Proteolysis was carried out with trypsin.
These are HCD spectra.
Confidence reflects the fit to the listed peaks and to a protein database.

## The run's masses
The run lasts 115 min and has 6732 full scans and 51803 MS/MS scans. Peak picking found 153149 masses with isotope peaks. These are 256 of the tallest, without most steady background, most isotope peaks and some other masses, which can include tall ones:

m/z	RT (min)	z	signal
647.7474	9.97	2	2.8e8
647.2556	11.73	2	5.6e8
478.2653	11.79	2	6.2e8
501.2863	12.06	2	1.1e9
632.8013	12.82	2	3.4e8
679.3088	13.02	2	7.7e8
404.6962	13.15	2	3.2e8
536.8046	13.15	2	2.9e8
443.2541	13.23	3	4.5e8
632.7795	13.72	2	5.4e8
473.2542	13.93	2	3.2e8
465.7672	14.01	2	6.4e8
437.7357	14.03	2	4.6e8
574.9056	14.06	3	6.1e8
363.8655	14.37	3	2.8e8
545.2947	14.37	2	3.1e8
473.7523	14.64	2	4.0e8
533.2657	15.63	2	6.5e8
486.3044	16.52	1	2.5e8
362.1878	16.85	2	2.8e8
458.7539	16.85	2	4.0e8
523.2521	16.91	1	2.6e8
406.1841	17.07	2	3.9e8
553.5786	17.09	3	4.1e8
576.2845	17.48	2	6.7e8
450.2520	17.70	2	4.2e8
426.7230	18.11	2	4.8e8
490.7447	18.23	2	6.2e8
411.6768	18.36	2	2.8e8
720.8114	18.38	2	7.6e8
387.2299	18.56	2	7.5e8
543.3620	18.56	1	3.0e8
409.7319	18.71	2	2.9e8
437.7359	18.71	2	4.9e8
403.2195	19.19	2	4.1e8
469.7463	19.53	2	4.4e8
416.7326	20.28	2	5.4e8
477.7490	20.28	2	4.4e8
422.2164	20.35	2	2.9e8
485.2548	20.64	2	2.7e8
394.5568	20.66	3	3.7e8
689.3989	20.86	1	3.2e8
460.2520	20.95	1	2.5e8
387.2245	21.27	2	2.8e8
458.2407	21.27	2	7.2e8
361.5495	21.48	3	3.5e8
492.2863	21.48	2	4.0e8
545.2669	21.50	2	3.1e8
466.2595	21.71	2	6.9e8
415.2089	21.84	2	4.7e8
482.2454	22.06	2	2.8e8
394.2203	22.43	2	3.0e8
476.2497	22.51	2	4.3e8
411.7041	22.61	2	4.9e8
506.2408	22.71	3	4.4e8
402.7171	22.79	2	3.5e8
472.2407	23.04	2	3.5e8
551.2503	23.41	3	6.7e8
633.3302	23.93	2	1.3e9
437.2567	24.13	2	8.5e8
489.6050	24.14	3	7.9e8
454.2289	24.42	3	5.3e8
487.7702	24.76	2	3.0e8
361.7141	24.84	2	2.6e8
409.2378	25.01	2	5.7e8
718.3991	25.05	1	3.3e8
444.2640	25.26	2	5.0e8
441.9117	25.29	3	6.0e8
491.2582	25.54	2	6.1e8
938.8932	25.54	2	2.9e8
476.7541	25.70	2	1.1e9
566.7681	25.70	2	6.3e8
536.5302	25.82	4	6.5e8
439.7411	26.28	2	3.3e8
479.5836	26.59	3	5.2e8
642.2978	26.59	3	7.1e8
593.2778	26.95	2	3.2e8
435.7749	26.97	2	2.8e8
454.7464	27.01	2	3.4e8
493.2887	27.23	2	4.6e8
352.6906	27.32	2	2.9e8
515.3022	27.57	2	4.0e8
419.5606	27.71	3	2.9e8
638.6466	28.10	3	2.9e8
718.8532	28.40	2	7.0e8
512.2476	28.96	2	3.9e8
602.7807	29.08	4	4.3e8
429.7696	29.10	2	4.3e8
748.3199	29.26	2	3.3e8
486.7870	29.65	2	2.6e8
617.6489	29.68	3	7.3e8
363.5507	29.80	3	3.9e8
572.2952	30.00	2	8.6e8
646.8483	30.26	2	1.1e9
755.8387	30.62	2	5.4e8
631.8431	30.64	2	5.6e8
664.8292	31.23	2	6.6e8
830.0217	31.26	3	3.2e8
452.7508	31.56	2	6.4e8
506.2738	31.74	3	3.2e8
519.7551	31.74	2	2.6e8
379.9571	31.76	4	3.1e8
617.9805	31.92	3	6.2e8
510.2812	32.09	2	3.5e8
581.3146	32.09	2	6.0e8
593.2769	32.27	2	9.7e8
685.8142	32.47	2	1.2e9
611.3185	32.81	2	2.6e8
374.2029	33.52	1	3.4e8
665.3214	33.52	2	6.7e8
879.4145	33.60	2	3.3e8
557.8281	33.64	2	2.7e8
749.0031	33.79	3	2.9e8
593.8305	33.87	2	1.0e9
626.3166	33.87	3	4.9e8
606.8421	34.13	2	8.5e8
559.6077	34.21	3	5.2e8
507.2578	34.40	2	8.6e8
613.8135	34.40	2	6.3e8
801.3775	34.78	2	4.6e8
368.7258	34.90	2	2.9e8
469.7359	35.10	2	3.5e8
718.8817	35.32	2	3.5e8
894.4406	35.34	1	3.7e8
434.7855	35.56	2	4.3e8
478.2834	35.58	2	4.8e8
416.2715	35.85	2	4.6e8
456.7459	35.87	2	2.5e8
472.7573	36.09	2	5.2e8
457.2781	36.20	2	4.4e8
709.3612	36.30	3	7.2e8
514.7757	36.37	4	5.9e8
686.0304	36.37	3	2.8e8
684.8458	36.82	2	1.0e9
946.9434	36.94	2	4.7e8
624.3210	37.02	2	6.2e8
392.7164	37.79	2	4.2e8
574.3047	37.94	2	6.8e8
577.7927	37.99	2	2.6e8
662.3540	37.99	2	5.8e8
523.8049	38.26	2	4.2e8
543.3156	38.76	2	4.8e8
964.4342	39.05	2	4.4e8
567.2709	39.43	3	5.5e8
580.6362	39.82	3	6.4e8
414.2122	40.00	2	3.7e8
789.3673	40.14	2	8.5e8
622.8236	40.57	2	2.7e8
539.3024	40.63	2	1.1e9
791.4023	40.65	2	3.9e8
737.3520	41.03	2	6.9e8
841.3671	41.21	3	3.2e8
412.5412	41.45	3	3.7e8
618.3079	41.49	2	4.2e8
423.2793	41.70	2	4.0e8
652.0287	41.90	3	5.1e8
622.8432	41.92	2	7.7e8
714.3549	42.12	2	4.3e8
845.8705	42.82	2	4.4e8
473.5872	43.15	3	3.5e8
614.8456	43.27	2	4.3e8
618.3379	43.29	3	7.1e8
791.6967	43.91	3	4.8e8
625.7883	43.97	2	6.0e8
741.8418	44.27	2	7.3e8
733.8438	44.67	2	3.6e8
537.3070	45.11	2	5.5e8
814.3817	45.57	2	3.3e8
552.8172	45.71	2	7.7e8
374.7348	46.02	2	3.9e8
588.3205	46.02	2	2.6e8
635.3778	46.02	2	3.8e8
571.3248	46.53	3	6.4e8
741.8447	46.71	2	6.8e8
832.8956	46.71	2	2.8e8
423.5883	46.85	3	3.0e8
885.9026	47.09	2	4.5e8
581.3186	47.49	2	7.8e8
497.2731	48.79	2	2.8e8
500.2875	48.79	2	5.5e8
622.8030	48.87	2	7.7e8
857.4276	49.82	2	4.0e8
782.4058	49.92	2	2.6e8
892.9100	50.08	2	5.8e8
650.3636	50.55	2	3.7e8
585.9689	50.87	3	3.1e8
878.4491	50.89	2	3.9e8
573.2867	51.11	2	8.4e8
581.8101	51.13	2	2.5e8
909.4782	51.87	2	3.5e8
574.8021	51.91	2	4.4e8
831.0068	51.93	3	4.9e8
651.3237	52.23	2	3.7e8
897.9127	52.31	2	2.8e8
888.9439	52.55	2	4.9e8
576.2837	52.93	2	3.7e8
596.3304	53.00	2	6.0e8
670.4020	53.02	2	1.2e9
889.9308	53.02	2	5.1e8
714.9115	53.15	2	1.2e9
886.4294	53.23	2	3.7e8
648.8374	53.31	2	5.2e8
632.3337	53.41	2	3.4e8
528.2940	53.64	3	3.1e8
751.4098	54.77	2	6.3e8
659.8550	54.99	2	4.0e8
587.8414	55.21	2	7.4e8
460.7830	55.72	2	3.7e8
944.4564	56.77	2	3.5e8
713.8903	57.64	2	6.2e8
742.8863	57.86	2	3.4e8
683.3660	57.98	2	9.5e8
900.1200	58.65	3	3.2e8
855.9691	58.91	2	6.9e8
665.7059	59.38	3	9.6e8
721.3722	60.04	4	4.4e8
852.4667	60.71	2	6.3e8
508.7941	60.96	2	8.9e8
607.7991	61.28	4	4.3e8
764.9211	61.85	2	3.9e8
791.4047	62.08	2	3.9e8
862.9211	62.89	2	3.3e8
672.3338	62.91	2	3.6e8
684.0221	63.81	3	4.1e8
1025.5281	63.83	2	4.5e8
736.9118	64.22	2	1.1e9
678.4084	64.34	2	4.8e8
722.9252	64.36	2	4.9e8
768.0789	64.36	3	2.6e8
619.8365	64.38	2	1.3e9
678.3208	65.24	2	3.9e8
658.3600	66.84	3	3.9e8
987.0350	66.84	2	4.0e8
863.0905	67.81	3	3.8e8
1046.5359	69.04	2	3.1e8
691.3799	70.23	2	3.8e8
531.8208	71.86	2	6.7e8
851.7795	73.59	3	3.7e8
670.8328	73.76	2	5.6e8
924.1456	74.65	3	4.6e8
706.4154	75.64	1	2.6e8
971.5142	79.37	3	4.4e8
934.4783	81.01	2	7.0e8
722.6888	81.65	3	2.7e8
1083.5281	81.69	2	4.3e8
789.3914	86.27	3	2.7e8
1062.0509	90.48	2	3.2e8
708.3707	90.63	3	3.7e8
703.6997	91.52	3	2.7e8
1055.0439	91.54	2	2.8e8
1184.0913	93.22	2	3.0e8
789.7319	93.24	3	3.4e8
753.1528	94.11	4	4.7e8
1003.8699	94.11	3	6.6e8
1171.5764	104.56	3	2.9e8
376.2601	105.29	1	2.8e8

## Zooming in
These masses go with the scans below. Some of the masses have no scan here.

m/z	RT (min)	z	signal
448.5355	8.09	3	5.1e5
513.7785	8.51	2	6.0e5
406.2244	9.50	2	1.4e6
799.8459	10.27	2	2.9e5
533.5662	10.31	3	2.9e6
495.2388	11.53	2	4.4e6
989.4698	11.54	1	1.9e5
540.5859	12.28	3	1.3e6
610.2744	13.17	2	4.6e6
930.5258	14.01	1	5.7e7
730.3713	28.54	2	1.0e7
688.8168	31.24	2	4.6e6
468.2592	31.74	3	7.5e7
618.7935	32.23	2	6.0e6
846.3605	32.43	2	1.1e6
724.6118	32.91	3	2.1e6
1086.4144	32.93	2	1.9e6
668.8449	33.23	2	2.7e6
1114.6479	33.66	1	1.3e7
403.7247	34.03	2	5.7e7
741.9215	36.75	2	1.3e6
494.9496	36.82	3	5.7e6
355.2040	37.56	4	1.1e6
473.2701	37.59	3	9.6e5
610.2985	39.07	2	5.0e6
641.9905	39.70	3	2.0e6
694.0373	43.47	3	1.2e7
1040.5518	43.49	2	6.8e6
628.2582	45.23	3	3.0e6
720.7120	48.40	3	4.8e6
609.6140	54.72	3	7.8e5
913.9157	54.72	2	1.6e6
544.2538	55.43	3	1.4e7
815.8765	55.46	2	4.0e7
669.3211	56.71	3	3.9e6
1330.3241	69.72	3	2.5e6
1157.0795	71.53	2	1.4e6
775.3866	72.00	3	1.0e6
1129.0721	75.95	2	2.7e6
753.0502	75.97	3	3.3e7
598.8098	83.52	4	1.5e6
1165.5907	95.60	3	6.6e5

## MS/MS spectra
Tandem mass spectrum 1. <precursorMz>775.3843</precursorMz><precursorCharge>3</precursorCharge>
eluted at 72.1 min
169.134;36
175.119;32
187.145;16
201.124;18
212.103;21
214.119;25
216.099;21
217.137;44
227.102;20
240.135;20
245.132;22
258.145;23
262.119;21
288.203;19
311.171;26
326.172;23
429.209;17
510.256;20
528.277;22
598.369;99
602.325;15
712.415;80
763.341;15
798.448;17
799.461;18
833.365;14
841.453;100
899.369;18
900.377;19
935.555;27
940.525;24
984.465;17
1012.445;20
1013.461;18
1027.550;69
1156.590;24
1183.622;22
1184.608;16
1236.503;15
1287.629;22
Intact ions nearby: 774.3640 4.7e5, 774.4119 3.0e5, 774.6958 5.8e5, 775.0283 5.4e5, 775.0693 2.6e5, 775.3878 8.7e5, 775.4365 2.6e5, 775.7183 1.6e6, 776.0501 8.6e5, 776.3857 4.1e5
What each peak is: y1 +R 175.119, y2 +L 288.203, y5 +PNV 598.369, y6 +N 712.415, y7 +E 841.453, y8 +V 940.525, y9 +S 1027.550, y10 +E 1156.590, y11 +M 1287.629, b2 +VN 214.119, b4 +TN 429.209, b5 +V 528.277, internal NP 212.103, internal NT 216.099, internal FN 262.119, internal PNV 311.171
Peptide candidates:
1) VNTNVFNFTMESVENPNVLR (prob. 0.99)

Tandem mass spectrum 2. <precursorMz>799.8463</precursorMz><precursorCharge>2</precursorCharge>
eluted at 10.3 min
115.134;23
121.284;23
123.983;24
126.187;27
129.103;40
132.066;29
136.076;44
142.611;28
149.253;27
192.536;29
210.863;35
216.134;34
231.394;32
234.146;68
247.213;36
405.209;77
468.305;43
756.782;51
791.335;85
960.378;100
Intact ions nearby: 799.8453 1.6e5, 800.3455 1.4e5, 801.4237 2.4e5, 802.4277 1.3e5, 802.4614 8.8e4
What each peak is: y2 +SK 234.146, y4 +GN 405.209, b8 960.378, y1-H2O 129.103, y2-H2O 216.134, p-NH3^2 791.335, immonium Y 136.076
Peptide candidates:
1) HRDGESYDAYGNSK (prob. 0.60)

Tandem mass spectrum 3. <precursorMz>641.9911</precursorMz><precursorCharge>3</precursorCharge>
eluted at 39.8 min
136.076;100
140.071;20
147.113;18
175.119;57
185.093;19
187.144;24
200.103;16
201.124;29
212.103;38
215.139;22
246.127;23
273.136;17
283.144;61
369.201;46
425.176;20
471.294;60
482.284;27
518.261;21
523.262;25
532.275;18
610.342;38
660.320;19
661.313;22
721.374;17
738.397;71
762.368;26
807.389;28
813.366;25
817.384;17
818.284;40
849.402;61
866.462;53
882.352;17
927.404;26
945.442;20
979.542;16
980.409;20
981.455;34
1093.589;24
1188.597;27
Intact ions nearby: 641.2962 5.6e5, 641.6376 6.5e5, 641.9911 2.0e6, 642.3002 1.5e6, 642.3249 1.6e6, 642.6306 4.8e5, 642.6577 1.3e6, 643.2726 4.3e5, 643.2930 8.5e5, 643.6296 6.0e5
What each peak is: y1 +R 175.119, y3 +GH 369.201, y4 +L 482.284, y5 +Q 610.342, y6 +Q 738.397, y7 +Q 866.462, y8 +L 979.542, y9 +N 1093.589, y6-NH3 721.374, b2-H2O 212.103, b3-H2O 283.144, b8-H2O 927.404
Peptide candidates:
1) QTAQC[Carbamidomethyl]LENLQQQLGHR (prob. 0.99)

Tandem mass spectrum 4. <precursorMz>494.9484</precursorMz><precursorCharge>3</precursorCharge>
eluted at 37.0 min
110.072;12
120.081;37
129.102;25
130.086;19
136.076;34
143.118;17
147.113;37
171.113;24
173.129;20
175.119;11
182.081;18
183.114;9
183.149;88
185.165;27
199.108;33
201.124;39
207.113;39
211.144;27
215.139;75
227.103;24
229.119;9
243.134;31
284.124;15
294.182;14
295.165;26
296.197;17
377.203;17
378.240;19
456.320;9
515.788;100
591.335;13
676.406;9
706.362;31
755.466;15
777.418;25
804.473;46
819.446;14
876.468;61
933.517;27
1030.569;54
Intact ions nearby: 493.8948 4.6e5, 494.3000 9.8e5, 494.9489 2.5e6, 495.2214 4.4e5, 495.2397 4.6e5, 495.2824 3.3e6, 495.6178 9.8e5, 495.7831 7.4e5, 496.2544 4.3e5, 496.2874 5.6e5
What each peak is: y1 +K 147.113, y7 804.473, y8 +E 933.517, y9 +P 1030.569, y9^2 515.788, b2 +IE 243.134, y1-H2O 129.102, y1-NH3 130.086, a2 215.139, internal PEG 284.124, immonium Y 136.076
Peptide candidates:
1) IEPLPEGAIRPYK (prob. 0.99)

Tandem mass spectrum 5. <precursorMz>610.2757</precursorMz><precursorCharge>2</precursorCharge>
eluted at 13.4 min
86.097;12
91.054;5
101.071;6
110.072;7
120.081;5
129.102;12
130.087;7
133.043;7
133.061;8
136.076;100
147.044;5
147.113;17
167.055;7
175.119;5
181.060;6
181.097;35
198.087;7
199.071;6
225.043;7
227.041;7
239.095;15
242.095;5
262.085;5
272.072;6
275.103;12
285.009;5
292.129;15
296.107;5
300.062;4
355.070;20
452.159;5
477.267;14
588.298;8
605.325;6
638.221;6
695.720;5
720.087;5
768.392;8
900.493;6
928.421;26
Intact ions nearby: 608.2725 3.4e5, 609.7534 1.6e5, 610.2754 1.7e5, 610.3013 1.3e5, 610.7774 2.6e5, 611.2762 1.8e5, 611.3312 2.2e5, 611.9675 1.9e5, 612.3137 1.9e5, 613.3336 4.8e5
What each peak is: y1 +K 147.113, y5 477.267, y6 +Q 605.325, y7 +Y 768.392, y8 +C[Carbamidomethyl] 928.421, b2 +YQ 292.129, b3 +C[Carbamidomethyl] 452.159, y1-H2O 129.102, y1-NH3 130.087, y6-NH3 588.298, b2-NH3 275.103, immonium Q 101.071, immonium C(cam) 133.043, immonium Y 136.076
Peptide candidates:
1) YQC[Carbamidomethyl]YQSGSVK (prob. 0.99)

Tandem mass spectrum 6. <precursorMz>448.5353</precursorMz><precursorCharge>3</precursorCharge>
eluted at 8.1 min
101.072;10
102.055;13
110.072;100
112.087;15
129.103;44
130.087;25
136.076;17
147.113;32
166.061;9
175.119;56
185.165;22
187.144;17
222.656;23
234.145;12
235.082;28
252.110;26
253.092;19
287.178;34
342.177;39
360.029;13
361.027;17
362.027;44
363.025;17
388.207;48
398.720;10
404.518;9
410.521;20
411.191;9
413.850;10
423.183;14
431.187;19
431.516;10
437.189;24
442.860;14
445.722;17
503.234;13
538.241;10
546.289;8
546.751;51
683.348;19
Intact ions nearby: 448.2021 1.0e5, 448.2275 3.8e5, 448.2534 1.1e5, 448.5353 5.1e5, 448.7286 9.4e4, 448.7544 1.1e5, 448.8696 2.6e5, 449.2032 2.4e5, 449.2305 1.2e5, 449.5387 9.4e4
What each peak is: y1 +R 175.119, y3^2 +LR 222.656, y4^2 +E 287.178, y6^2 +SD 388.207, y7^2 +D 445.722, y8^2 +D 503.234, y9^2 +S 546.751, y10^3 +H 410.521, b2 +NH 252.110, y9-NH3^2 538.241, b2-NH3 235.082, p-NH3^3 442.860, immonium E 102.055, immonium H 110.072, immonium R-NH3 112.087
Peptide candidates:
1) NHSDDSDELRR (prob. 0.99)

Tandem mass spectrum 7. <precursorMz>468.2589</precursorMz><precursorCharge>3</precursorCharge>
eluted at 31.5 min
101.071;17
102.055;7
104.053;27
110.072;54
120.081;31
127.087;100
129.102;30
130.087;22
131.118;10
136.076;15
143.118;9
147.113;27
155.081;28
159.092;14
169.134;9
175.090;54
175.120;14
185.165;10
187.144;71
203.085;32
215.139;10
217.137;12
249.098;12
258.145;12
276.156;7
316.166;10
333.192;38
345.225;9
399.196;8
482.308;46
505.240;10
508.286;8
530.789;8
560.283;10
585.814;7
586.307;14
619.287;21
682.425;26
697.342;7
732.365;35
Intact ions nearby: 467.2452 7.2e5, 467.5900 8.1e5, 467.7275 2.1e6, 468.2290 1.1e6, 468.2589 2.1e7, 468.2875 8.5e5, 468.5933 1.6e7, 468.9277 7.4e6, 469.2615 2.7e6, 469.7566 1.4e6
What each peak is: no ion series assigned
Peptide candidates: unidentified

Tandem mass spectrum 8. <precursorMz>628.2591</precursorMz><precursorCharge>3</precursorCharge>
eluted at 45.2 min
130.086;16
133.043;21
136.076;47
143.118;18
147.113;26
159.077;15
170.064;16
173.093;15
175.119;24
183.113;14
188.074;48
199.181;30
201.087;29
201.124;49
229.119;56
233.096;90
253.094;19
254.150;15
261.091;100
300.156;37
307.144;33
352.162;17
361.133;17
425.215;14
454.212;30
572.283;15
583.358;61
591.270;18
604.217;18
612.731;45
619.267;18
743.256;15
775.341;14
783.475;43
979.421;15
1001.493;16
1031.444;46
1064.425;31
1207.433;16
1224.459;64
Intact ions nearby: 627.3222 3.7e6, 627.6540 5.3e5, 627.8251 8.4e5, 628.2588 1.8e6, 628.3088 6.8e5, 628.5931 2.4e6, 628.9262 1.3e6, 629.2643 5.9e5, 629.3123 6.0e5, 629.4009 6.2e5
What each peak is: y1 +K 147.113, y2 +C[Carbamidomethyl] 307.144, y3 +F 454.212, y4 +H 591.270, y8 1064.425, y9 +C[Carbamidomethyl] 1224.459, y9^2 612.731, b2 +ME 261.091, y1-NH3 130.086, y9-NH3 1207.433, y9-NH3^2 604.217, a2 233.096, internal VEA 300.156, immonium C(cam) 133.043
Peptide candidates:
1) MEVEAVC[Carbamidomethyl]NN[Ammonia-loss]DFHFC[Carbamidomethyl]K (prob. 0.35)
2) MEVEAVC[Carbamidomethyl]N[Ammonia-loss]NDFHFC[Carbamidomethyl]K (prob. 0.35)
The fragments leave the site open.

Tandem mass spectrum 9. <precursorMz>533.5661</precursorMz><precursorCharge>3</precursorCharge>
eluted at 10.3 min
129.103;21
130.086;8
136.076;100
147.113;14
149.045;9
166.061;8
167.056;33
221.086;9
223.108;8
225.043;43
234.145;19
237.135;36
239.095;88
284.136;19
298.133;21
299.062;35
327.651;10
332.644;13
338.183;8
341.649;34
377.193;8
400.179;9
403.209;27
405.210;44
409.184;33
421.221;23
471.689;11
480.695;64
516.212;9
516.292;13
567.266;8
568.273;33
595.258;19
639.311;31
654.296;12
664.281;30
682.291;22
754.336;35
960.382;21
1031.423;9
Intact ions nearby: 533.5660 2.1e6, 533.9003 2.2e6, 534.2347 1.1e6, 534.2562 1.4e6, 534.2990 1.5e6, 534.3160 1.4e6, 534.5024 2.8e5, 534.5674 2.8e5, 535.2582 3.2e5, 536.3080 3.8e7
What each peak is: y1 +K 147.113, y2 +S 234.145, y4 +GN 405.210, y5 +Y 568.273, y6 +A 639.311, y7 +D 754.336, b5 595.258, b5^2 298.133, b6 +S 682.291, b6^2 341.649, b8 +YD 960.382, b8^2 480.695, b9 +A 1031.423, b9^2 516.212, y1-H2O 129.103, y1-NH3 130.086, b6-H2O 664.281, b6-H2O^2 332.644, b8-H2O^2 471.689, a5 567.266, a6 654.296, immonium Y 136.076
Peptide candidates:
1) HRDGESYDAYGNSK (prob. 0.99)

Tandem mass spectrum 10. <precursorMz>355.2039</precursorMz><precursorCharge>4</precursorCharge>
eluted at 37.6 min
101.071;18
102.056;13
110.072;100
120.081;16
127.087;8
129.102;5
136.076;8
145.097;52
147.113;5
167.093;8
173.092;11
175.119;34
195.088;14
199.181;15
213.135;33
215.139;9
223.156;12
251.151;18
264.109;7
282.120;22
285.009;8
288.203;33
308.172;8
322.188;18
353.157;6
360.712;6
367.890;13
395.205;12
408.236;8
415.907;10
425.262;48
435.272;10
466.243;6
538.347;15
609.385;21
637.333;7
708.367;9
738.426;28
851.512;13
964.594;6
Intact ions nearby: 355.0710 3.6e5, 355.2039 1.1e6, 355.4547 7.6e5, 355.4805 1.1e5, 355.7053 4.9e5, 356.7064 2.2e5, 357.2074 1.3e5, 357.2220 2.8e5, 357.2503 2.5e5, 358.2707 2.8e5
What each peak is: y1 +R 175.119, y2 +L 288.203, y3 +H 425.262, y3^2 213.135, y4 +L 538.347, y5 +A 609.385, y6 +E 738.426, y7 +I 851.512, y8 +L 964.594, y9^3 +H 367.890, y11^3 +SG 415.907, b2 +TA 173.092, y3-NH3 408.236, y6-H2O^2 360.712, a2 145.097, internal GH-CO 167.093, internal GH 195.088, internal HL-CO 223.156, internal HL 251.151, internal SGH-H2O 264.109, internal SGH 282.120, internal GHL 308.172, internal ALH 322.188, internal ASGH 353.157, internal SGHL 395.205, internal ALHL 435.272, immonium E 102.056, immonium H 110.072
Peptide candidates:
1) TASGHLIEALHLR (prob. 0.99)

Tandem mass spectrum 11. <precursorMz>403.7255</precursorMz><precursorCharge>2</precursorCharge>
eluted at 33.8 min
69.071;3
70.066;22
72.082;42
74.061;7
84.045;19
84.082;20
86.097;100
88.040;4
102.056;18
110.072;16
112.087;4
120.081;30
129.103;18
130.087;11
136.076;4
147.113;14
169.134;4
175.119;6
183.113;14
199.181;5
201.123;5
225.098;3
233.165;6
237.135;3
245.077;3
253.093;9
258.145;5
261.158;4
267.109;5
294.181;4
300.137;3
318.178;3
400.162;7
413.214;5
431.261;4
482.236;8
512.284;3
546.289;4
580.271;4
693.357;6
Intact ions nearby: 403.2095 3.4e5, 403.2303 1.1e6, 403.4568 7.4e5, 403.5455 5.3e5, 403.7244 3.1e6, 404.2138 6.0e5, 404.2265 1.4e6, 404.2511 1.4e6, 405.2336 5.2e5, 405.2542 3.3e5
What each peak is: y1 +K 147.113, y3 +GN 318.178, y4 +L 431.261, y6 +FD 693.357, b2 +IF 261.158, b5 +DLG 546.289, y1-H2O 129.103, y1-NH3 130.087, a2 233.165, immonium K-NH3 84.082, immonium L/I 86.097, immonium D 88.040, immonium F 120.081
Peptide candidates:
1) IFDLGNK (prob. 0.99)

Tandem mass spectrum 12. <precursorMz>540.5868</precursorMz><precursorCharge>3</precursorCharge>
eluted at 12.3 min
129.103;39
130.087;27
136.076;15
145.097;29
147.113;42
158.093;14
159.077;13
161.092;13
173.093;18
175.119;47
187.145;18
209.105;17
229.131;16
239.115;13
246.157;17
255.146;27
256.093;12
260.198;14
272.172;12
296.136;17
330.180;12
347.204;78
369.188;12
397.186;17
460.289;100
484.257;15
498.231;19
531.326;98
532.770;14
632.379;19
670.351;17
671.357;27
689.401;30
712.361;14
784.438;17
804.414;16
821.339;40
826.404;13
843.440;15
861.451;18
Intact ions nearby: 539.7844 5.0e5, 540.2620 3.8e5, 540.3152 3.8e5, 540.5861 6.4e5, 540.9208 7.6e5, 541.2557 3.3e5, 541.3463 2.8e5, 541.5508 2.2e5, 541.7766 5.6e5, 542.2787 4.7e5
What each peak is: y1 +R 175.119, y2 +A 246.157, y3 +T 347.204, y4 +L 460.289, y5 +A 531.326, y6 +T 632.379, y7 +G 689.401, y8 +D 804.414, y9 +G 861.451, b4 397.186, b5 +T 498.231, y1-NH3 158.093, y2-NH3 229.131, y3-NH3 330.180, y9-H2O 843.440, a2 161.092, a4 369.188, internal TA-CO 145.097, internal SA 159.077, internal TA 173.093, internal AH 209.105, internal HT 239.115, internal SAH 296.136
Peptide candidates:
1) TSAHTC[Carbamidomethyl]TGDGTALTAR (prob. 0.99)

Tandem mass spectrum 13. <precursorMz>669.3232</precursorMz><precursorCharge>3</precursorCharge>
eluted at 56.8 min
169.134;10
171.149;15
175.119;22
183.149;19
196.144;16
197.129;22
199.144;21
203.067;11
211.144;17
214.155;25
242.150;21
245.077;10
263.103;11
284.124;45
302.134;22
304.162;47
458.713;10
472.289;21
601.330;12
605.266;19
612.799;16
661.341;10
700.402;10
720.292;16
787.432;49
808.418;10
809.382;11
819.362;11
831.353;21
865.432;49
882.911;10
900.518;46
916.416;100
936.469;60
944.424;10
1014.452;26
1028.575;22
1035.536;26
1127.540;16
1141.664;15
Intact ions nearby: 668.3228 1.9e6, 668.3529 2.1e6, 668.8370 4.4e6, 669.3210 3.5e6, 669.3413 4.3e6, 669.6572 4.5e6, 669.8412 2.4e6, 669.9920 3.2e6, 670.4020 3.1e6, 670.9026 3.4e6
What each peak is: y1 +R 175.119, y2 +E 304.162, y4 +WD 605.266, y5 +D 720.292, y6 +V 819.362, y7 +P 916.416, y7^2 458.713, y13^2 809.382, y14^2 +F 882.911, b2 +QI 242.150, b7-H2O 831.353, b8-H2O 944.424, a2 214.155
Peptide candidates:
1) QIFDETDLKPVDWDER (prob. 0.99)
Looks chimeric with: DSVVAGFQWATR/2 at m/z 668.84, with b2 203.067, b3 302.134, y5 661.341, y7 865.432, y8 936.469, y9 1035.536

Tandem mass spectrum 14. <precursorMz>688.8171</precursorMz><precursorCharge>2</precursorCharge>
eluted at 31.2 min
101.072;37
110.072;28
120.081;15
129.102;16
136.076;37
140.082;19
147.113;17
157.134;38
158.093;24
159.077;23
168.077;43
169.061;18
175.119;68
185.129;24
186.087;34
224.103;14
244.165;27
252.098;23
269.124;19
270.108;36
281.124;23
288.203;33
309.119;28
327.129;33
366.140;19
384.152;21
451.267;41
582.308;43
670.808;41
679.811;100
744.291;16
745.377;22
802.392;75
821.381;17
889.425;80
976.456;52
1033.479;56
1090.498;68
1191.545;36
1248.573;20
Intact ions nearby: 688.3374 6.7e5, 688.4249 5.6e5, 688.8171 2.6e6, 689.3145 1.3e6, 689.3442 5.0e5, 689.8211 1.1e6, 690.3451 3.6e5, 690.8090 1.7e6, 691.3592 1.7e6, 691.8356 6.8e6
What each peak is: y1 +R 175.119, y2 +L 288.203, y3 +Y 451.267, y4 +M 582.308, y5 +Y 745.377, y6 +G 802.392, y7 +S 889.425, y8 +S 976.456, y9 +G 1033.479, y10 +G 1090.498, y11 +T 1191.545, y12 +G 1248.573, b2 +QG 186.087, b2-H2O 168.077, b2-NH3 169.061, b3-H2O 269.124, b3-NH3 270.108, b4-NH3 327.129, b5-NH3 384.152, a1 101.072, a2 158.093, p-H2O^2 679.811, internal GT 159.077, immonium Y 136.076
Peptide candidates:
1) QGTGGSSGYMYLR (prob. 0.99)

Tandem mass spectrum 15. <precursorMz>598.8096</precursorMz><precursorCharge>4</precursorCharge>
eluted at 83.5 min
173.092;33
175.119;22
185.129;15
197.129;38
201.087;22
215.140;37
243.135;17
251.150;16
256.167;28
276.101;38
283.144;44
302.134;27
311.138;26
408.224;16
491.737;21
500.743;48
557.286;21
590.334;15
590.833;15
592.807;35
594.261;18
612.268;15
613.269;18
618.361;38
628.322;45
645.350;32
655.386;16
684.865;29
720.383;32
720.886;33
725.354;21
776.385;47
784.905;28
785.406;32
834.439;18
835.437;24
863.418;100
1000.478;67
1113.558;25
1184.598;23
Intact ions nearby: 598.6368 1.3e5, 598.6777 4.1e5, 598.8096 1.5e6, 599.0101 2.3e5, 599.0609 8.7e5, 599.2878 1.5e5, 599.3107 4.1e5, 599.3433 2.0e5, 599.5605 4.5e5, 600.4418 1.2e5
What each peak is: y1 +R 175.119, y5 645.350, y6 +M 776.385, y7 +S 863.418, y8 +H 1000.478, y8^2 500.743, y9 +L 1113.558, y9^2 557.286, y10 +A 1184.598, y10^2 592.807, y11^2 +A 628.322, y12^2 +L 684.865, y13^2 +A 720.383, y14^2 +E 784.905, y15^2 +V 834.439, b2 +FY 311.138, b5 +TAE 612.268, b6 +I 725.354, y8-H2O^2 491.737, b5-H2O 594.261, a2 283.144, internal TA 173.092, internal AL 185.129, internal AE 201.087, internal EI-CO 215.140, internal EI 243.135, internal LH 251.150, internal ALA 256.167, internal SMG 276.101, internal TAE 302.134, y13^2 M+1 720.886, y14^2 M+1 785.406
Peptide candidates:
1) FYTAEIVEALAALHSMGYIHR (prob. 0.99)

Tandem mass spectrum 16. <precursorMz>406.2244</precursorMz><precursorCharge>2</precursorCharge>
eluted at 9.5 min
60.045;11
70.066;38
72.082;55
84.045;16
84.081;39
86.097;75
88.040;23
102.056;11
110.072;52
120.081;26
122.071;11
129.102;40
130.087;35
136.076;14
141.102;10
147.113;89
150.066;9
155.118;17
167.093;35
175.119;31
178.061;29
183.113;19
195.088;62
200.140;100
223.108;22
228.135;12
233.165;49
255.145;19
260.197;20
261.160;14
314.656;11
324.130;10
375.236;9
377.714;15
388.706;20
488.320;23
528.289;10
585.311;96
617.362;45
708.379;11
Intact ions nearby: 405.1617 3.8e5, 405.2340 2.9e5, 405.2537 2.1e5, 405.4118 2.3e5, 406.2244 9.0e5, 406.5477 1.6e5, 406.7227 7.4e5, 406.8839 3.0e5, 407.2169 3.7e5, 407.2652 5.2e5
What each peak is: y1 +R 175.119, y3 +TV 375.236, y4 +L 488.320, y5 +E 617.362, y6^2 +H 377.714, b2 +GH 195.088, b3 +E 324.130, a2 167.093, immonium V 72.082, immonium E-H2O 84.045, immonium L/I 86.097, immonium E 102.056, immonium H 110.072
Peptide candidates:
1) GHELTVR (prob. 0.99)

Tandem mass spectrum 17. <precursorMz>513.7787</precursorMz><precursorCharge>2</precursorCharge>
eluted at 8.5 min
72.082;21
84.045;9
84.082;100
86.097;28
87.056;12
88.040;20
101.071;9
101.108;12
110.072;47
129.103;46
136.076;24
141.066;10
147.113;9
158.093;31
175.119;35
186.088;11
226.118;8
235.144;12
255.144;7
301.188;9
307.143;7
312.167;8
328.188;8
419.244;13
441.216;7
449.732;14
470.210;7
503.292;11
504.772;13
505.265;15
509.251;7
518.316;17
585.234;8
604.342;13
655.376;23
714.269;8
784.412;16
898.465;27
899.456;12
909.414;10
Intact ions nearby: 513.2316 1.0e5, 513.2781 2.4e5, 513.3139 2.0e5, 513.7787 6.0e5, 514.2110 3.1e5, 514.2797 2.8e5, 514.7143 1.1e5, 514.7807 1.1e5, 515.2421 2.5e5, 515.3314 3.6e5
What each peak is: y1 +R 175.119, y3 +MI 419.244, y4 +V 518.316, y5 +H 655.376, y5^2 328.188, y6 +E 784.412, y7 +N 898.465, y7^2 449.732, b4 509.251, y1-NH3 158.093, y7-NH3^2 441.216, b2-NH3 226.118, a1 101.108, p-H2O^2 504.772, p-NH3^2 505.265, immonium V 72.082, immonium E-H2O 84.045, immonium K-NH3 84.082, immonium L/I 86.097, immonium N 87.056, immonium H 110.072
Peptide candidates:
1) KNEHVMIR (prob. 0.99)

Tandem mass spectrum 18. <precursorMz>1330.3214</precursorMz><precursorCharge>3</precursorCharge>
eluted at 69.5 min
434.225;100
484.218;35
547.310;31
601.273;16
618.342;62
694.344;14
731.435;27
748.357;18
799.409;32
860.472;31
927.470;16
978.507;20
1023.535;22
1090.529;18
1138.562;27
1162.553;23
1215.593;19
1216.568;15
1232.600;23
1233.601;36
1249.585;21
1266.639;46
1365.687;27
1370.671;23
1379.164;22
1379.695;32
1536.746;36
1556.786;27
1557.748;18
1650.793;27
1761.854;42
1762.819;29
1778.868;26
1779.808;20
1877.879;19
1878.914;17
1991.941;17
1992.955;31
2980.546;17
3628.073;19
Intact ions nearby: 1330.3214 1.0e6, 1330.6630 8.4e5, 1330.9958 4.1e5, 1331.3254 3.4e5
What each peak is: y4 434.225, y5 +I 547.310, y6 +A 618.342, y7 +I 731.435, y8 +E 860.472, y9 +Y 1023.535, y10 +D 1138.562, y11 +Q 1266.639, y12 +V 1365.687, y14 +GN 1536.746, y15 +N 1650.793, y16 +Q 1778.868, y18 +N[Deamidated]V 1992.955, y26^2 1379.164, b6 601.273, b8 +VV 799.409, b9 +Q 927.470, b12 +SFA 1232.600, y11-NH3 1249.585, y16-NH3 1761.854, y26-NH3^2 1370.671, b12-NH3 1215.593, internal PANNS 484.218
Peptide candidates:
1) WAASGQVVQSFAPANNSPIAN[Deamidated]VQNGNVQDYEIAISEAK (prob. 0.40)
2) WAASGQVVQSFAPANN[Deamidated]SPIANVQNGNVQDYEIAISEAK (prob. 0.15)
3) WAASGQVVQSFAPAN[Deamidated]NSPIANVQNGNVQDYEIAISEAK (prob. 0.10)
4) WAASGQVVQSFAPANNSPIANVQ[Deamidated]NGNVQDYEIAISEAK (prob. 0.05)
The fragments leave the site open.

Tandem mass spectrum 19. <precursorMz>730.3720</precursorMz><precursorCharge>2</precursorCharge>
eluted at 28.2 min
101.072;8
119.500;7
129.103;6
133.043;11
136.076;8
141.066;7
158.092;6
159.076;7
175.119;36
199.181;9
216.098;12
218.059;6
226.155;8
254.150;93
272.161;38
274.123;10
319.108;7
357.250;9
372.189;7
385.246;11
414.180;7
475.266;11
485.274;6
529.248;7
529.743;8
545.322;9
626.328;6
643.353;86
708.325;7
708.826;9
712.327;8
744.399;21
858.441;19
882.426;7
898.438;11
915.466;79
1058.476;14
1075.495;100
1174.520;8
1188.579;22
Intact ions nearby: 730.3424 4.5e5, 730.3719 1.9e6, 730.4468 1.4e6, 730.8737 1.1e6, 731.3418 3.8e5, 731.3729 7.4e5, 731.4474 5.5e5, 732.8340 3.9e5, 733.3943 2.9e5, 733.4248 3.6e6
What each peak is: y1 +R 175.119, y4 +SNV 475.266, y6 +PA 643.353, y7 +T 744.399, y8 +N 858.441, y9 +G 915.466, y10 +C[Carbamidomethyl] 1075.495, y11 +L 1188.579, b2 +GT 159.076, b3 +L 272.161, b4 +L 385.246, y1-NH3 158.092, y6-NH3 626.328, y9-NH3 898.438, y10-NH3 1058.476, y10-H2O^2 529.248, y10-NH3^2 529.743, b2-H2O 141.066, b3-H2O 254.150, a4 357.250, internal NT 216.098, internal C[Carbamidomethyl]G 218.059, internal LC[Carbamidomethyl] 274.123, internal ASNV 372.189, immonium C(cam) 133.043
Peptide candidates:
1) GTLLC[Carbamidomethyl]GNTPASNVR (prob. 0.99)

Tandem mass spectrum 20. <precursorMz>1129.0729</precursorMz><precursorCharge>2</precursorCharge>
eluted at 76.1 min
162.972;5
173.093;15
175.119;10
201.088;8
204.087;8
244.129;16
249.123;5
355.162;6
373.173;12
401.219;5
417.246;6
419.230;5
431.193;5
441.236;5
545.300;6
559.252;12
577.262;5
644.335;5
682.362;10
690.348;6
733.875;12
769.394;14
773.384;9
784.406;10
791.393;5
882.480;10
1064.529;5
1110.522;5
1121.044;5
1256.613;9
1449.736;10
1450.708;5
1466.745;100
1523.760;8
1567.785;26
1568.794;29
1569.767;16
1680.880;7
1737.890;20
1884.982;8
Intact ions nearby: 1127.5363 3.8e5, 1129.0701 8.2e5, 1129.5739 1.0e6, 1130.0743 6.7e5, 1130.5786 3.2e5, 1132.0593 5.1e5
What each peak is: y1 +R 175.119, y3 +LE 417.246, y4 +Q 545.300, y5 +H 682.362, y6 +S 769.394, y7 +L 882.480, y10 +ENM 1256.613, y12 +PI 1466.745, y12^2 733.875, y13 +T 1567.785, y13^2 784.406, y14 +L 1680.880, y15 +G 1737.890, y16 +F 1884.982, b2 +TA 173.093, b3 +A 244.129, b4 +E 373.173, b6 +FG 577.262, b7 +L 690.348, b8 +T 791.393, b4-H2O 355.162, b6-H2O 559.252, b8-H2O 773.384, internal AE 201.088, internal FGLT 419.230, internal TPIE 441.236, y13 M+1 1568.794
Peptide candidates:
1) TAAEFGLTPIENMLSHQLER (prob. 0.99)

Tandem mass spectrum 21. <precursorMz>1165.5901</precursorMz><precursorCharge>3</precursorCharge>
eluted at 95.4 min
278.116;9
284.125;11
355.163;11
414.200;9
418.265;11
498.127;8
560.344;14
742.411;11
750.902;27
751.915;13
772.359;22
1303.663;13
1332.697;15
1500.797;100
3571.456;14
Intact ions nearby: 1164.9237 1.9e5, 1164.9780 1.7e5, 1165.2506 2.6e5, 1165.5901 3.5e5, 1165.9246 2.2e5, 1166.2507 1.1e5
What each peak is: y4 418.265, y6 +AA 560.344, y13 1332.697, y15 +PA 1500.797, y15^2 750.902, internal YN 278.116, internal PAD 284.125, internal PEQ 355.163, internal NLAD 414.200
Peptide candidates:
1) STPEQGFNVTLEYNLADLPADTTDLVQAASALK with an M+2 precursor (prob. 0.55)

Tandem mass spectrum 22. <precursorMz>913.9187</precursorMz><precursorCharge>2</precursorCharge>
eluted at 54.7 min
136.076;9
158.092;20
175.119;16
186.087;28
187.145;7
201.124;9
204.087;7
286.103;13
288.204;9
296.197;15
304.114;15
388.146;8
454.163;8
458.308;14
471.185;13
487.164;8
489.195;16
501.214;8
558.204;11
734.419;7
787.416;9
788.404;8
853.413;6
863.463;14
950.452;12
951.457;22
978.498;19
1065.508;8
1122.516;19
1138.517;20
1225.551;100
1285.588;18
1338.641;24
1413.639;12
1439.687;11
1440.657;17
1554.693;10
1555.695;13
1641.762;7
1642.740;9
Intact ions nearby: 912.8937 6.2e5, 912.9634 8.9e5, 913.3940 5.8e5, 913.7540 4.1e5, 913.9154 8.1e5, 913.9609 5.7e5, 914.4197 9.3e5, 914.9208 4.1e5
What each peak is: y1 +R 175.119, y2 +I 288.204, y4 +AV 458.308, y6 +FE 734.419, y7 +E 863.463, y8 +D 978.498, y9 +C[Carbamidomethyl] 1138.517, y10 +S 1225.551, y11 +I 1338.641, y12 +T 1439.687, y13 +D 1554.693, y14 +S 1641.762, b2 +NA 186.087, b4 +SD 388.146, b5 +T 489.195, b5-H2O 471.185, a2 158.092, internal IS 201.124, internal SDT-H2O 286.103, internal SDT 304.114, y13 M+1 1555.695
Peptide candidates:
1) NASDTISC[Carbamidomethyl]DEFEAVIR (prob. 0.99)

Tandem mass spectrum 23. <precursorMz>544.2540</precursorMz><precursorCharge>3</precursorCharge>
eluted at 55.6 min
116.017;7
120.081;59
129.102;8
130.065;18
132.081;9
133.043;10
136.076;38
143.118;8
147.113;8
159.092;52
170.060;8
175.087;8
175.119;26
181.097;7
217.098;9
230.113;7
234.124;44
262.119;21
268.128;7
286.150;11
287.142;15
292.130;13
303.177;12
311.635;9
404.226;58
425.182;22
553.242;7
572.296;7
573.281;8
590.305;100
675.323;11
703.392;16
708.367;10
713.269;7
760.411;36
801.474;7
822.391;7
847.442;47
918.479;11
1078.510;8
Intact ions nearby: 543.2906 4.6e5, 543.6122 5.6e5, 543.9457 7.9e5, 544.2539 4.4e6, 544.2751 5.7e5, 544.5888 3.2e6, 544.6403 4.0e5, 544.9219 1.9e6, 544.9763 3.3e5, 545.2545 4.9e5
What each peak is: y1 +R 175.119, y2 +Q 303.177, y3 +T 404.226, y4 +W 590.305, y5 +L 703.392, y6 +G 760.411, y7 +S 847.442, y8 +A 918.479, y9 +C[Carbamidomethyl] 1078.510, b2 +NF 262.119, b3 +Y 425.182, b4 +Q 553.242, b5 +C[Carbamidomethyl] 713.269, y2-NH3 286.150, y4-H2O 572.296, y4-NH3 573.281, y4-NH3^2 287.142, a2 234.124, internal TQ 230.113, internal YQ 292.130, immonium F 120.081, immonium C(cam) 133.043, immonium Y 136.076, immonium W 159.092
Peptide candidates:
1) NFYQC[Carbamidomethyl]ASGLWTQR (prob. 0.99)

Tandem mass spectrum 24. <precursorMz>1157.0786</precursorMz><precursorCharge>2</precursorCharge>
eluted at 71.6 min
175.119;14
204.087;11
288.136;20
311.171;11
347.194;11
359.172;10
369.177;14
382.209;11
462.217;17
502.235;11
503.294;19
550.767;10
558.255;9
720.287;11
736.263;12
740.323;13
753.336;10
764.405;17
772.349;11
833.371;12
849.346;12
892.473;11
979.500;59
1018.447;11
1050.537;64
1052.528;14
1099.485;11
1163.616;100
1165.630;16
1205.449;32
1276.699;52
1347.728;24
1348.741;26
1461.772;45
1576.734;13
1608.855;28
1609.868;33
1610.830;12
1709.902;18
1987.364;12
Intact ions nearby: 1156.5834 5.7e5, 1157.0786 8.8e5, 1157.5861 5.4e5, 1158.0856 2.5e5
What each peak is: y1 +R 175.119, y4 +SQL 503.294, y6 +NF 764.405, y7 +Q 892.473, y8 +S 979.500, y9 +A 1050.537, y10 +L 1163.616, y11 +I 1276.699, y12 +A 1347.728, y13 +N 1461.772, y14 +F 1608.855, y15 +T 1709.902, b4-H2O 369.177, b8-H2O 833.371, b10-H2O 1018.447, y12 M+1 1348.741, y14 M+1 1609.868
Peptide candidates:
1) LGTDESTFNAILASQNFSQLR with an M+1 precursor (prob. 0.99)

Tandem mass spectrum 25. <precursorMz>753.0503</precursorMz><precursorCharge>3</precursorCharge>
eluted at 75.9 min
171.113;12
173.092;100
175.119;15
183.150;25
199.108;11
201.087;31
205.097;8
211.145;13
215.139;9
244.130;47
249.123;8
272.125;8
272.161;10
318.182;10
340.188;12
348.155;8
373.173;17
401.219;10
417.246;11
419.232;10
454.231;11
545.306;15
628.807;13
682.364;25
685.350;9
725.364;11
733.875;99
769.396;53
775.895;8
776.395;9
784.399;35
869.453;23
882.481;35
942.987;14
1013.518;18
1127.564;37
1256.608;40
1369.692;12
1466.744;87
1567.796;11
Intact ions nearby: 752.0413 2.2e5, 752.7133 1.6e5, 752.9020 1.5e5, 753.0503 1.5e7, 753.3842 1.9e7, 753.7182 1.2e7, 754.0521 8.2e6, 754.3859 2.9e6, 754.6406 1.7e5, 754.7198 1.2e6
The same neutral mass as scan 20, in a different charge state and at about the same time. The peaks in common include scan 20's y5, y6, y7, y10, y12, y12^2, y13 and y13^2.
What each peak is: y1 +R 175.119, y3 +LE 417.246, y4 +Q 545.306, y5 +H 682.364, y6 +S 769.396, y7 +L 882.481, y8 +M 1013.518, y9 +N 1127.564, y10 +E 1256.608, y10^2 628.807, y11 +I 1369.692, y11^2 685.350, y12 +P 1466.744, y12^2 733.875, y13 +T 1567.796, y13^2 784.399, y15^2 +GL 869.453, y16^2 +F 942.987, b2 +TA 173.092, b3 +A 244.130, b4 +E 373.173, y12-NH3^2 725.364, internal GL 171.113, internal PI-CO 183.150, internal TP 199.108, internal AE 201.087, internal FG 205.097, internal PI 211.145, internal LT 215.139, internal AAE 272.125, internal GLT 272.161, internal FGL 318.182, internal PIE 340.188, internal AEF 348.155, internal FGLT 419.232, internal PIEN 454.231
Peptide candidates:
1) TAAEFGLTPIENMLSHQLER (prob. 0.99)

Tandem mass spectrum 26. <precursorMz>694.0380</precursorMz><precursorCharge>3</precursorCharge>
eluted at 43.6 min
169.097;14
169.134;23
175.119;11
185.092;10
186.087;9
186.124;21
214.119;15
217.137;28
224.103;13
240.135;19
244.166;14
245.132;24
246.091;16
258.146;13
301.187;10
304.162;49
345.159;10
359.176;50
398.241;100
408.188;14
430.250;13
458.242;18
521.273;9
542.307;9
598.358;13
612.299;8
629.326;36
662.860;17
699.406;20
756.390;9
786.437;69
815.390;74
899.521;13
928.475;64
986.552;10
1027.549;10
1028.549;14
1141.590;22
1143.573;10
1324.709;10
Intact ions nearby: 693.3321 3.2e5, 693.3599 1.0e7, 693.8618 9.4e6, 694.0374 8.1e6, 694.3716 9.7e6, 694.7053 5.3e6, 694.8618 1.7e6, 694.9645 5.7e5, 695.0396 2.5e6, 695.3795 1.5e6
What each peak is: y2 +PK 244.166, y3 +G 301.187, y4 +P 398.241, y6 +SI 598.358, y7 +T 699.406, y8 +S 786.437, y9 +I 899.521, y10 +S 986.552, y11^2 +P 542.307, y14 +PSG 1324.709, y14^2 662.860, b3 +VSA 258.146, b8 756.390, b2-H2O 169.097, b3-H2O 240.135
Peptide candidates:
1) VSAIANAEPSGPSISTSIPGPK (prob. 0.99)

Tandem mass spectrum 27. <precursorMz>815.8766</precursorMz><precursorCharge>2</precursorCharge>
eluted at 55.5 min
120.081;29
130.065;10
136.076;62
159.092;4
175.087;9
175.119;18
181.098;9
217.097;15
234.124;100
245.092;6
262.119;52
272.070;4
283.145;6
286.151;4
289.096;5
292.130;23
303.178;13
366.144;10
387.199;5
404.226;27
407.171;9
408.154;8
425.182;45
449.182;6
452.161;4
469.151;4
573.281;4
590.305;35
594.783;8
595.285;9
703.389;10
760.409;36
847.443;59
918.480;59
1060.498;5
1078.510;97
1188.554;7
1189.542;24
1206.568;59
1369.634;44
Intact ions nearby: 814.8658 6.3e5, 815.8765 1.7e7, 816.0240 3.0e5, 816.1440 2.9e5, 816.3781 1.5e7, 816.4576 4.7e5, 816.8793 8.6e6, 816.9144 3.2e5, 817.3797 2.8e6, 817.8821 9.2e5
Same neutral mass as scan 23, in a different charge state and at about the same time. The peaks in common include scan 23's y2, y3, y4, y5, y6, y7, y8 and y9.
What each peak is: y1 +R 175.119, y2 +Q 303.178, y3 +T 404.226, y4 +W 590.305, y5 +L 703.389, y6 +G 760.409, y7 +S 847.443, y8 +A 918.480, y9 +C[Carbamidomethyl] 1078.510, y10 +Q 1206.568, y11 +Y 1369.634, b2 +NF 262.119, b3 +Y 425.182, y2-NH3 286.151, y3-NH3 387.199, y4-NH3 573.281, y9-H2O 1060.498, y10-H2O 1188.554, y10-NH3 1189.542, y10-H2O^2 594.783, b2-NH3 245.092, b3-H2O 407.171, b3-NH3 408.154, a2 234.124, internal QC[Carbamidomethyl] 289.096, internal YQ 292.130, internal YQC[Carbamidomethyl] 452.161, immonium F 120.081, immonium Y 136.076, immonium W 159.092, y10-H2O^2 M+1 595.285
Peptide candidates:
1) NFYQC[Carbamidomethyl]ASGLWTQR (prob. 0.99)

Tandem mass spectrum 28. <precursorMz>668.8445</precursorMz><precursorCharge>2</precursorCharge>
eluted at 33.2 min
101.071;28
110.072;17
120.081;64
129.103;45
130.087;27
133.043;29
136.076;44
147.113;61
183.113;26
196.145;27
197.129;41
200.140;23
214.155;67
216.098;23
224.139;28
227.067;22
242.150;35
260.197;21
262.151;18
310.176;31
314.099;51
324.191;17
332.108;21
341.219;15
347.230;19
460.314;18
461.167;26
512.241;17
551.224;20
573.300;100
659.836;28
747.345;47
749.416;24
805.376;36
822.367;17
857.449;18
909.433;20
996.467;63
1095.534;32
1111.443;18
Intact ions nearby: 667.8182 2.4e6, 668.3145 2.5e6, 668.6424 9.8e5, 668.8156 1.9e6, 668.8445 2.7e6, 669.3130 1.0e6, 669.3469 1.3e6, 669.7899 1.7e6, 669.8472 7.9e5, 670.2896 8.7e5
What each peak is: y1 +K 147.113, y2 +I 260.197, y3 +S 347.230, y4 +L 460.314, y8 909.433, y9 +S 996.467, y10 +V 1095.534, b2 +QL 242.150, b3 +V 341.219, y1-H2O 129.103, y1-NH3 130.087, b2-H2O 224.139, b3-NH3 324.191, a1 101.071, a2 214.155, p-H2O^2 659.836, immonium C(cam) 133.043
Peptide candidates:
1) QLVSC[Carbamidomethyl]SSDLSIK (prob. 0.99)

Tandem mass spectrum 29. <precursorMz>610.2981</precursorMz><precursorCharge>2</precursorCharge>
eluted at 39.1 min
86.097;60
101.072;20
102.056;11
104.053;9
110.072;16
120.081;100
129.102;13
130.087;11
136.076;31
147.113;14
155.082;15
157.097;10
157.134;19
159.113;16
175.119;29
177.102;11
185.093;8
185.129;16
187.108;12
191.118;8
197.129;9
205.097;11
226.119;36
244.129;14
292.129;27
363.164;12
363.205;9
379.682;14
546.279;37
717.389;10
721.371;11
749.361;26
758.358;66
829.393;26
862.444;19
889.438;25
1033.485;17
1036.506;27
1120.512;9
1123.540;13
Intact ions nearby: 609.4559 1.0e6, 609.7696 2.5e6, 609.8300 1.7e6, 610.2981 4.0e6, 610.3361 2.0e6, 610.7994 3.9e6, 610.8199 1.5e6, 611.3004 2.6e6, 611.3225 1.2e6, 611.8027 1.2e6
What each peak is: y1 +R 175.119, y4 +GWQ 546.279, y6 +PD 758.358, y6^2 379.682, y7 +A 829.393, y9 +GF 1033.485, y10 +S 1120.512, b2 +VS 187.108, b3 +G 244.129, b3-H2O 226.119, a2 159.113, internal GF-CO 177.102, internal GF 205.097, internal SGF 292.129, internal SGFA 363.164, immonium Q 101.072, immonium F 120.081
Peptide candidates:
1) VSGFAPDGWQR (prob. 0.99)

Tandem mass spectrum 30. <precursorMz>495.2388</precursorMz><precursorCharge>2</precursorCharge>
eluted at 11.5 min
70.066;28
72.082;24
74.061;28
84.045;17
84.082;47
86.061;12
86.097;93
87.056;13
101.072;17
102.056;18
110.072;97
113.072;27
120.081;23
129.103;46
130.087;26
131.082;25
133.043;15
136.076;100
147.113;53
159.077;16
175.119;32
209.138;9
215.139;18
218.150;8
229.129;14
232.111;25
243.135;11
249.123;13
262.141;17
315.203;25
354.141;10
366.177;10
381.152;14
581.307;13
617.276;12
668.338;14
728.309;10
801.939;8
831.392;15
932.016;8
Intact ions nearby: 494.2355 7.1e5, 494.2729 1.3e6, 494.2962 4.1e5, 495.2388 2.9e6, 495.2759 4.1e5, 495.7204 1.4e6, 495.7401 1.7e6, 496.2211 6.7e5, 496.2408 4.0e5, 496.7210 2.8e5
What each peak is: y1 +K 147.113, y2 +A 218.150, y3 +P 315.203, y5 +EH 581.307, y6 +S 668.338, y7 +Y 831.392, b2 +GT 159.077, y1-H2O 129.103, y1-NH3 130.087, a2 131.082, internal SEH 354.141, immonium P 70.066, immonium T 74.061, immonium E-H2O 84.045, immonium K-NH3 84.082, immonium E 102.056, immonium H 110.072, immonium Y 136.076
Peptide candidates:
1) GTYSEHPAK (prob. 0.99)

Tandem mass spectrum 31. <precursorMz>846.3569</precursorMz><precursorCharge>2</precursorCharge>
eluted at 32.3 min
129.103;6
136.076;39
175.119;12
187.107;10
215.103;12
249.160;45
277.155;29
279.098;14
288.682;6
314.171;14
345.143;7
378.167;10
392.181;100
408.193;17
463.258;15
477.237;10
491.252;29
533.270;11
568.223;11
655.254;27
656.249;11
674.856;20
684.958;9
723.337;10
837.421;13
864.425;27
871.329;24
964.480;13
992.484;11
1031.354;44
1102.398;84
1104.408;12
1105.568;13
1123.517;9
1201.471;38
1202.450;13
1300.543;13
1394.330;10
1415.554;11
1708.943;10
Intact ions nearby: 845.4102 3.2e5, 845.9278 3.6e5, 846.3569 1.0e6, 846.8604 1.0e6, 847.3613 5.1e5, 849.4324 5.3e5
What each peak is: y3 +C[Carbamidomethyl]TK 408.193, y4 +C[Carbamidomethyl] 568.223, y5 +S 655.254, y7 +TD 871.329, y8 +C[Carbamidomethyl] 1031.354, y9 +A 1102.398, y10 +V 1201.471, y11 +V 1300.543, y12 +D 1415.554, b2 +LY 277.155, b3 +D 392.181, b4 +V 491.252, y1-H2O 129.103, a2 249.160, a4 463.258, internal DV-CO 187.107, internal DV 215.103, internal YD 279.098, internal DVV 314.171, internal YDV 378.167, internal YDVV 477.237, immonium Y 136.076
Peptide candidates:
1) LYDVVAC[Carbamidomethyl]TDSC[Carbamidomethyl]C[Carbamidomethyl]TK (prob. 0.99)

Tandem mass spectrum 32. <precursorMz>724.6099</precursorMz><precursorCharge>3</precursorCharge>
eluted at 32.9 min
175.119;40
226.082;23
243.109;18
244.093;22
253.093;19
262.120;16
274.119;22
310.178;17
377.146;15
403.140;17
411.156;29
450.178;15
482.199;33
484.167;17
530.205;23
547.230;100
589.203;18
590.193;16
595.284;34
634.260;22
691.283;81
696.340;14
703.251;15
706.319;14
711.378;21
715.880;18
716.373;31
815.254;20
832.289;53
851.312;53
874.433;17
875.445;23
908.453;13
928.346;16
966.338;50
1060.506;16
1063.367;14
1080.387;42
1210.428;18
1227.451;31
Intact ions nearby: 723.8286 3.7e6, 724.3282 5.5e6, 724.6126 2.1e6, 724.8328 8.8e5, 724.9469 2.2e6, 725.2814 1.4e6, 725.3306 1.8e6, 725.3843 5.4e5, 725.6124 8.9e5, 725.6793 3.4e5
What each peak is: y1 +R 175.119, y3 +C[Carbamidomethyl]D 450.178, y4 +P 547.230, y4^2 274.119, y5 +S 634.260, y6 +G 691.283, y7 +C[Carbamidomethyl] 851.312, y8 +D 966.338, y9 +N 1080.387, y10 +F 1227.451, b2 +NQ 243.109, b3 +C[Carbamidomethyl] 403.140, b5 +GE 589.203, b6 +N 703.251, b7 +E 832.289, y4-NH3 530.205, y9-NH3 1063.367, y10-NH3 1210.428, b2-NH3 226.082, b8-NH3 928.346, internal EN 244.093, internal FN 262.120, internal FND 377.146
Peptide candidates:
1) NQC[Carbamidomethyl]GENEIFNDC[Carbamidomethyl]GSPC[Carbamidomethyl]DR (prob. 0.99)

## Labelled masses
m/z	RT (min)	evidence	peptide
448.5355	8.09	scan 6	NHSDDSDELRR
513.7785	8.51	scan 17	KNEHVMIR
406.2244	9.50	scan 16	GHELTVR
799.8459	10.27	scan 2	HRDGESYDAYGNSK (uncertain)
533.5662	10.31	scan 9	HRDGESYDAYGNSK
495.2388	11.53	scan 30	GTYSEHPAK
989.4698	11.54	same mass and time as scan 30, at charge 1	GTYSEHPAK
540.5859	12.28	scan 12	TSAHTC[Carbamidomethyl]TGDGTALTAR
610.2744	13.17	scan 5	YQC[Carbamidomethyl]YQSGSVK
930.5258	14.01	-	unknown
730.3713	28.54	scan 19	GTLLC[Carbamidomethyl]GNTPASNVR
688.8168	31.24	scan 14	QGTGGSSGYMYLR
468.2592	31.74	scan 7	unknown
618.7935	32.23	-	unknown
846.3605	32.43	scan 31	LYDVVAC[Carbamidomethyl]TDSC[Carbamidomethyl]C[Carbamidomethyl]TK
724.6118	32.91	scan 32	NQC[Carbamidomethyl]GENEIFNDC[Carbamidomethyl]GSPC[Carbamidomethyl]DR
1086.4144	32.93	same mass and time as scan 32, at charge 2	NQC[Carbamidomethyl]GENEIFNDC[Carbamidomethyl]GSPC[Carbamidomethyl]DR
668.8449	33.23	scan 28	QLVSC[Carbamidomethyl]SSDLSIK
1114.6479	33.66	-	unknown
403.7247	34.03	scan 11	IFDLGNK
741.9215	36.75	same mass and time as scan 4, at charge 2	IEPLPEGAIRPYK
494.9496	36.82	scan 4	IEPLPEGAIRPYK
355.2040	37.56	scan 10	TASGHLIEALHLR
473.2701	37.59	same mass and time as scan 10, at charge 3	TASGHLIEALHLR
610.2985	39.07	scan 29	VSGFAPDGWQR
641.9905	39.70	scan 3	QTAQC[Carbamidomethyl]LENLQQQLGHR
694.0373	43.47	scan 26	VSAIANAEPSGPSISTSIPGPK
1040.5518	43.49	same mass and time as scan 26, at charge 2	VSAIANAEPSGPSISTSIPGPK
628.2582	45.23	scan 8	MEVEAVC[Carbamidomethyl]NN[Ammonia-loss]DFHFC[Carbamidomethyl]K (only a guess)
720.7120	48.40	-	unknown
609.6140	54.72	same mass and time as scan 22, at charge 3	NASDTISC[Carbamidomethyl]DEFEAVIR
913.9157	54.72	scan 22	NASDTISC[Carbamidomethyl]DEFEAVIR
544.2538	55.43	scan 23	NFYQC[Carbamidomethyl]ASGLWTQR
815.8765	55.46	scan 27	NFYQC[Carbamidomethyl]ASGLWTQR
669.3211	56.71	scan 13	QIFDETDLKPVDWDER
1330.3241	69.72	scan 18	WAASGQVVQSFAPANNSPIAN[Deamidated]VQNGNVQDYEIAISEAK (only a guess)
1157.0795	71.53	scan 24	LGTDESTFNAILASQNFSQLR with an M+1 precursor
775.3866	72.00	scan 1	VNTNVFNFTMESVENPNVLR
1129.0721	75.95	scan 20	TAAEFGLTPIENMLSHQLER
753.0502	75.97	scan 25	TAAEFGLTPIENMLSHQLER
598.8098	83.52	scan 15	FYTAEIVEALAALHSMGYIHR
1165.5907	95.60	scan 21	STPEQGFNVTLEYNLADLPADTTDLVQAASALK with an M+2 precursor (uncertain)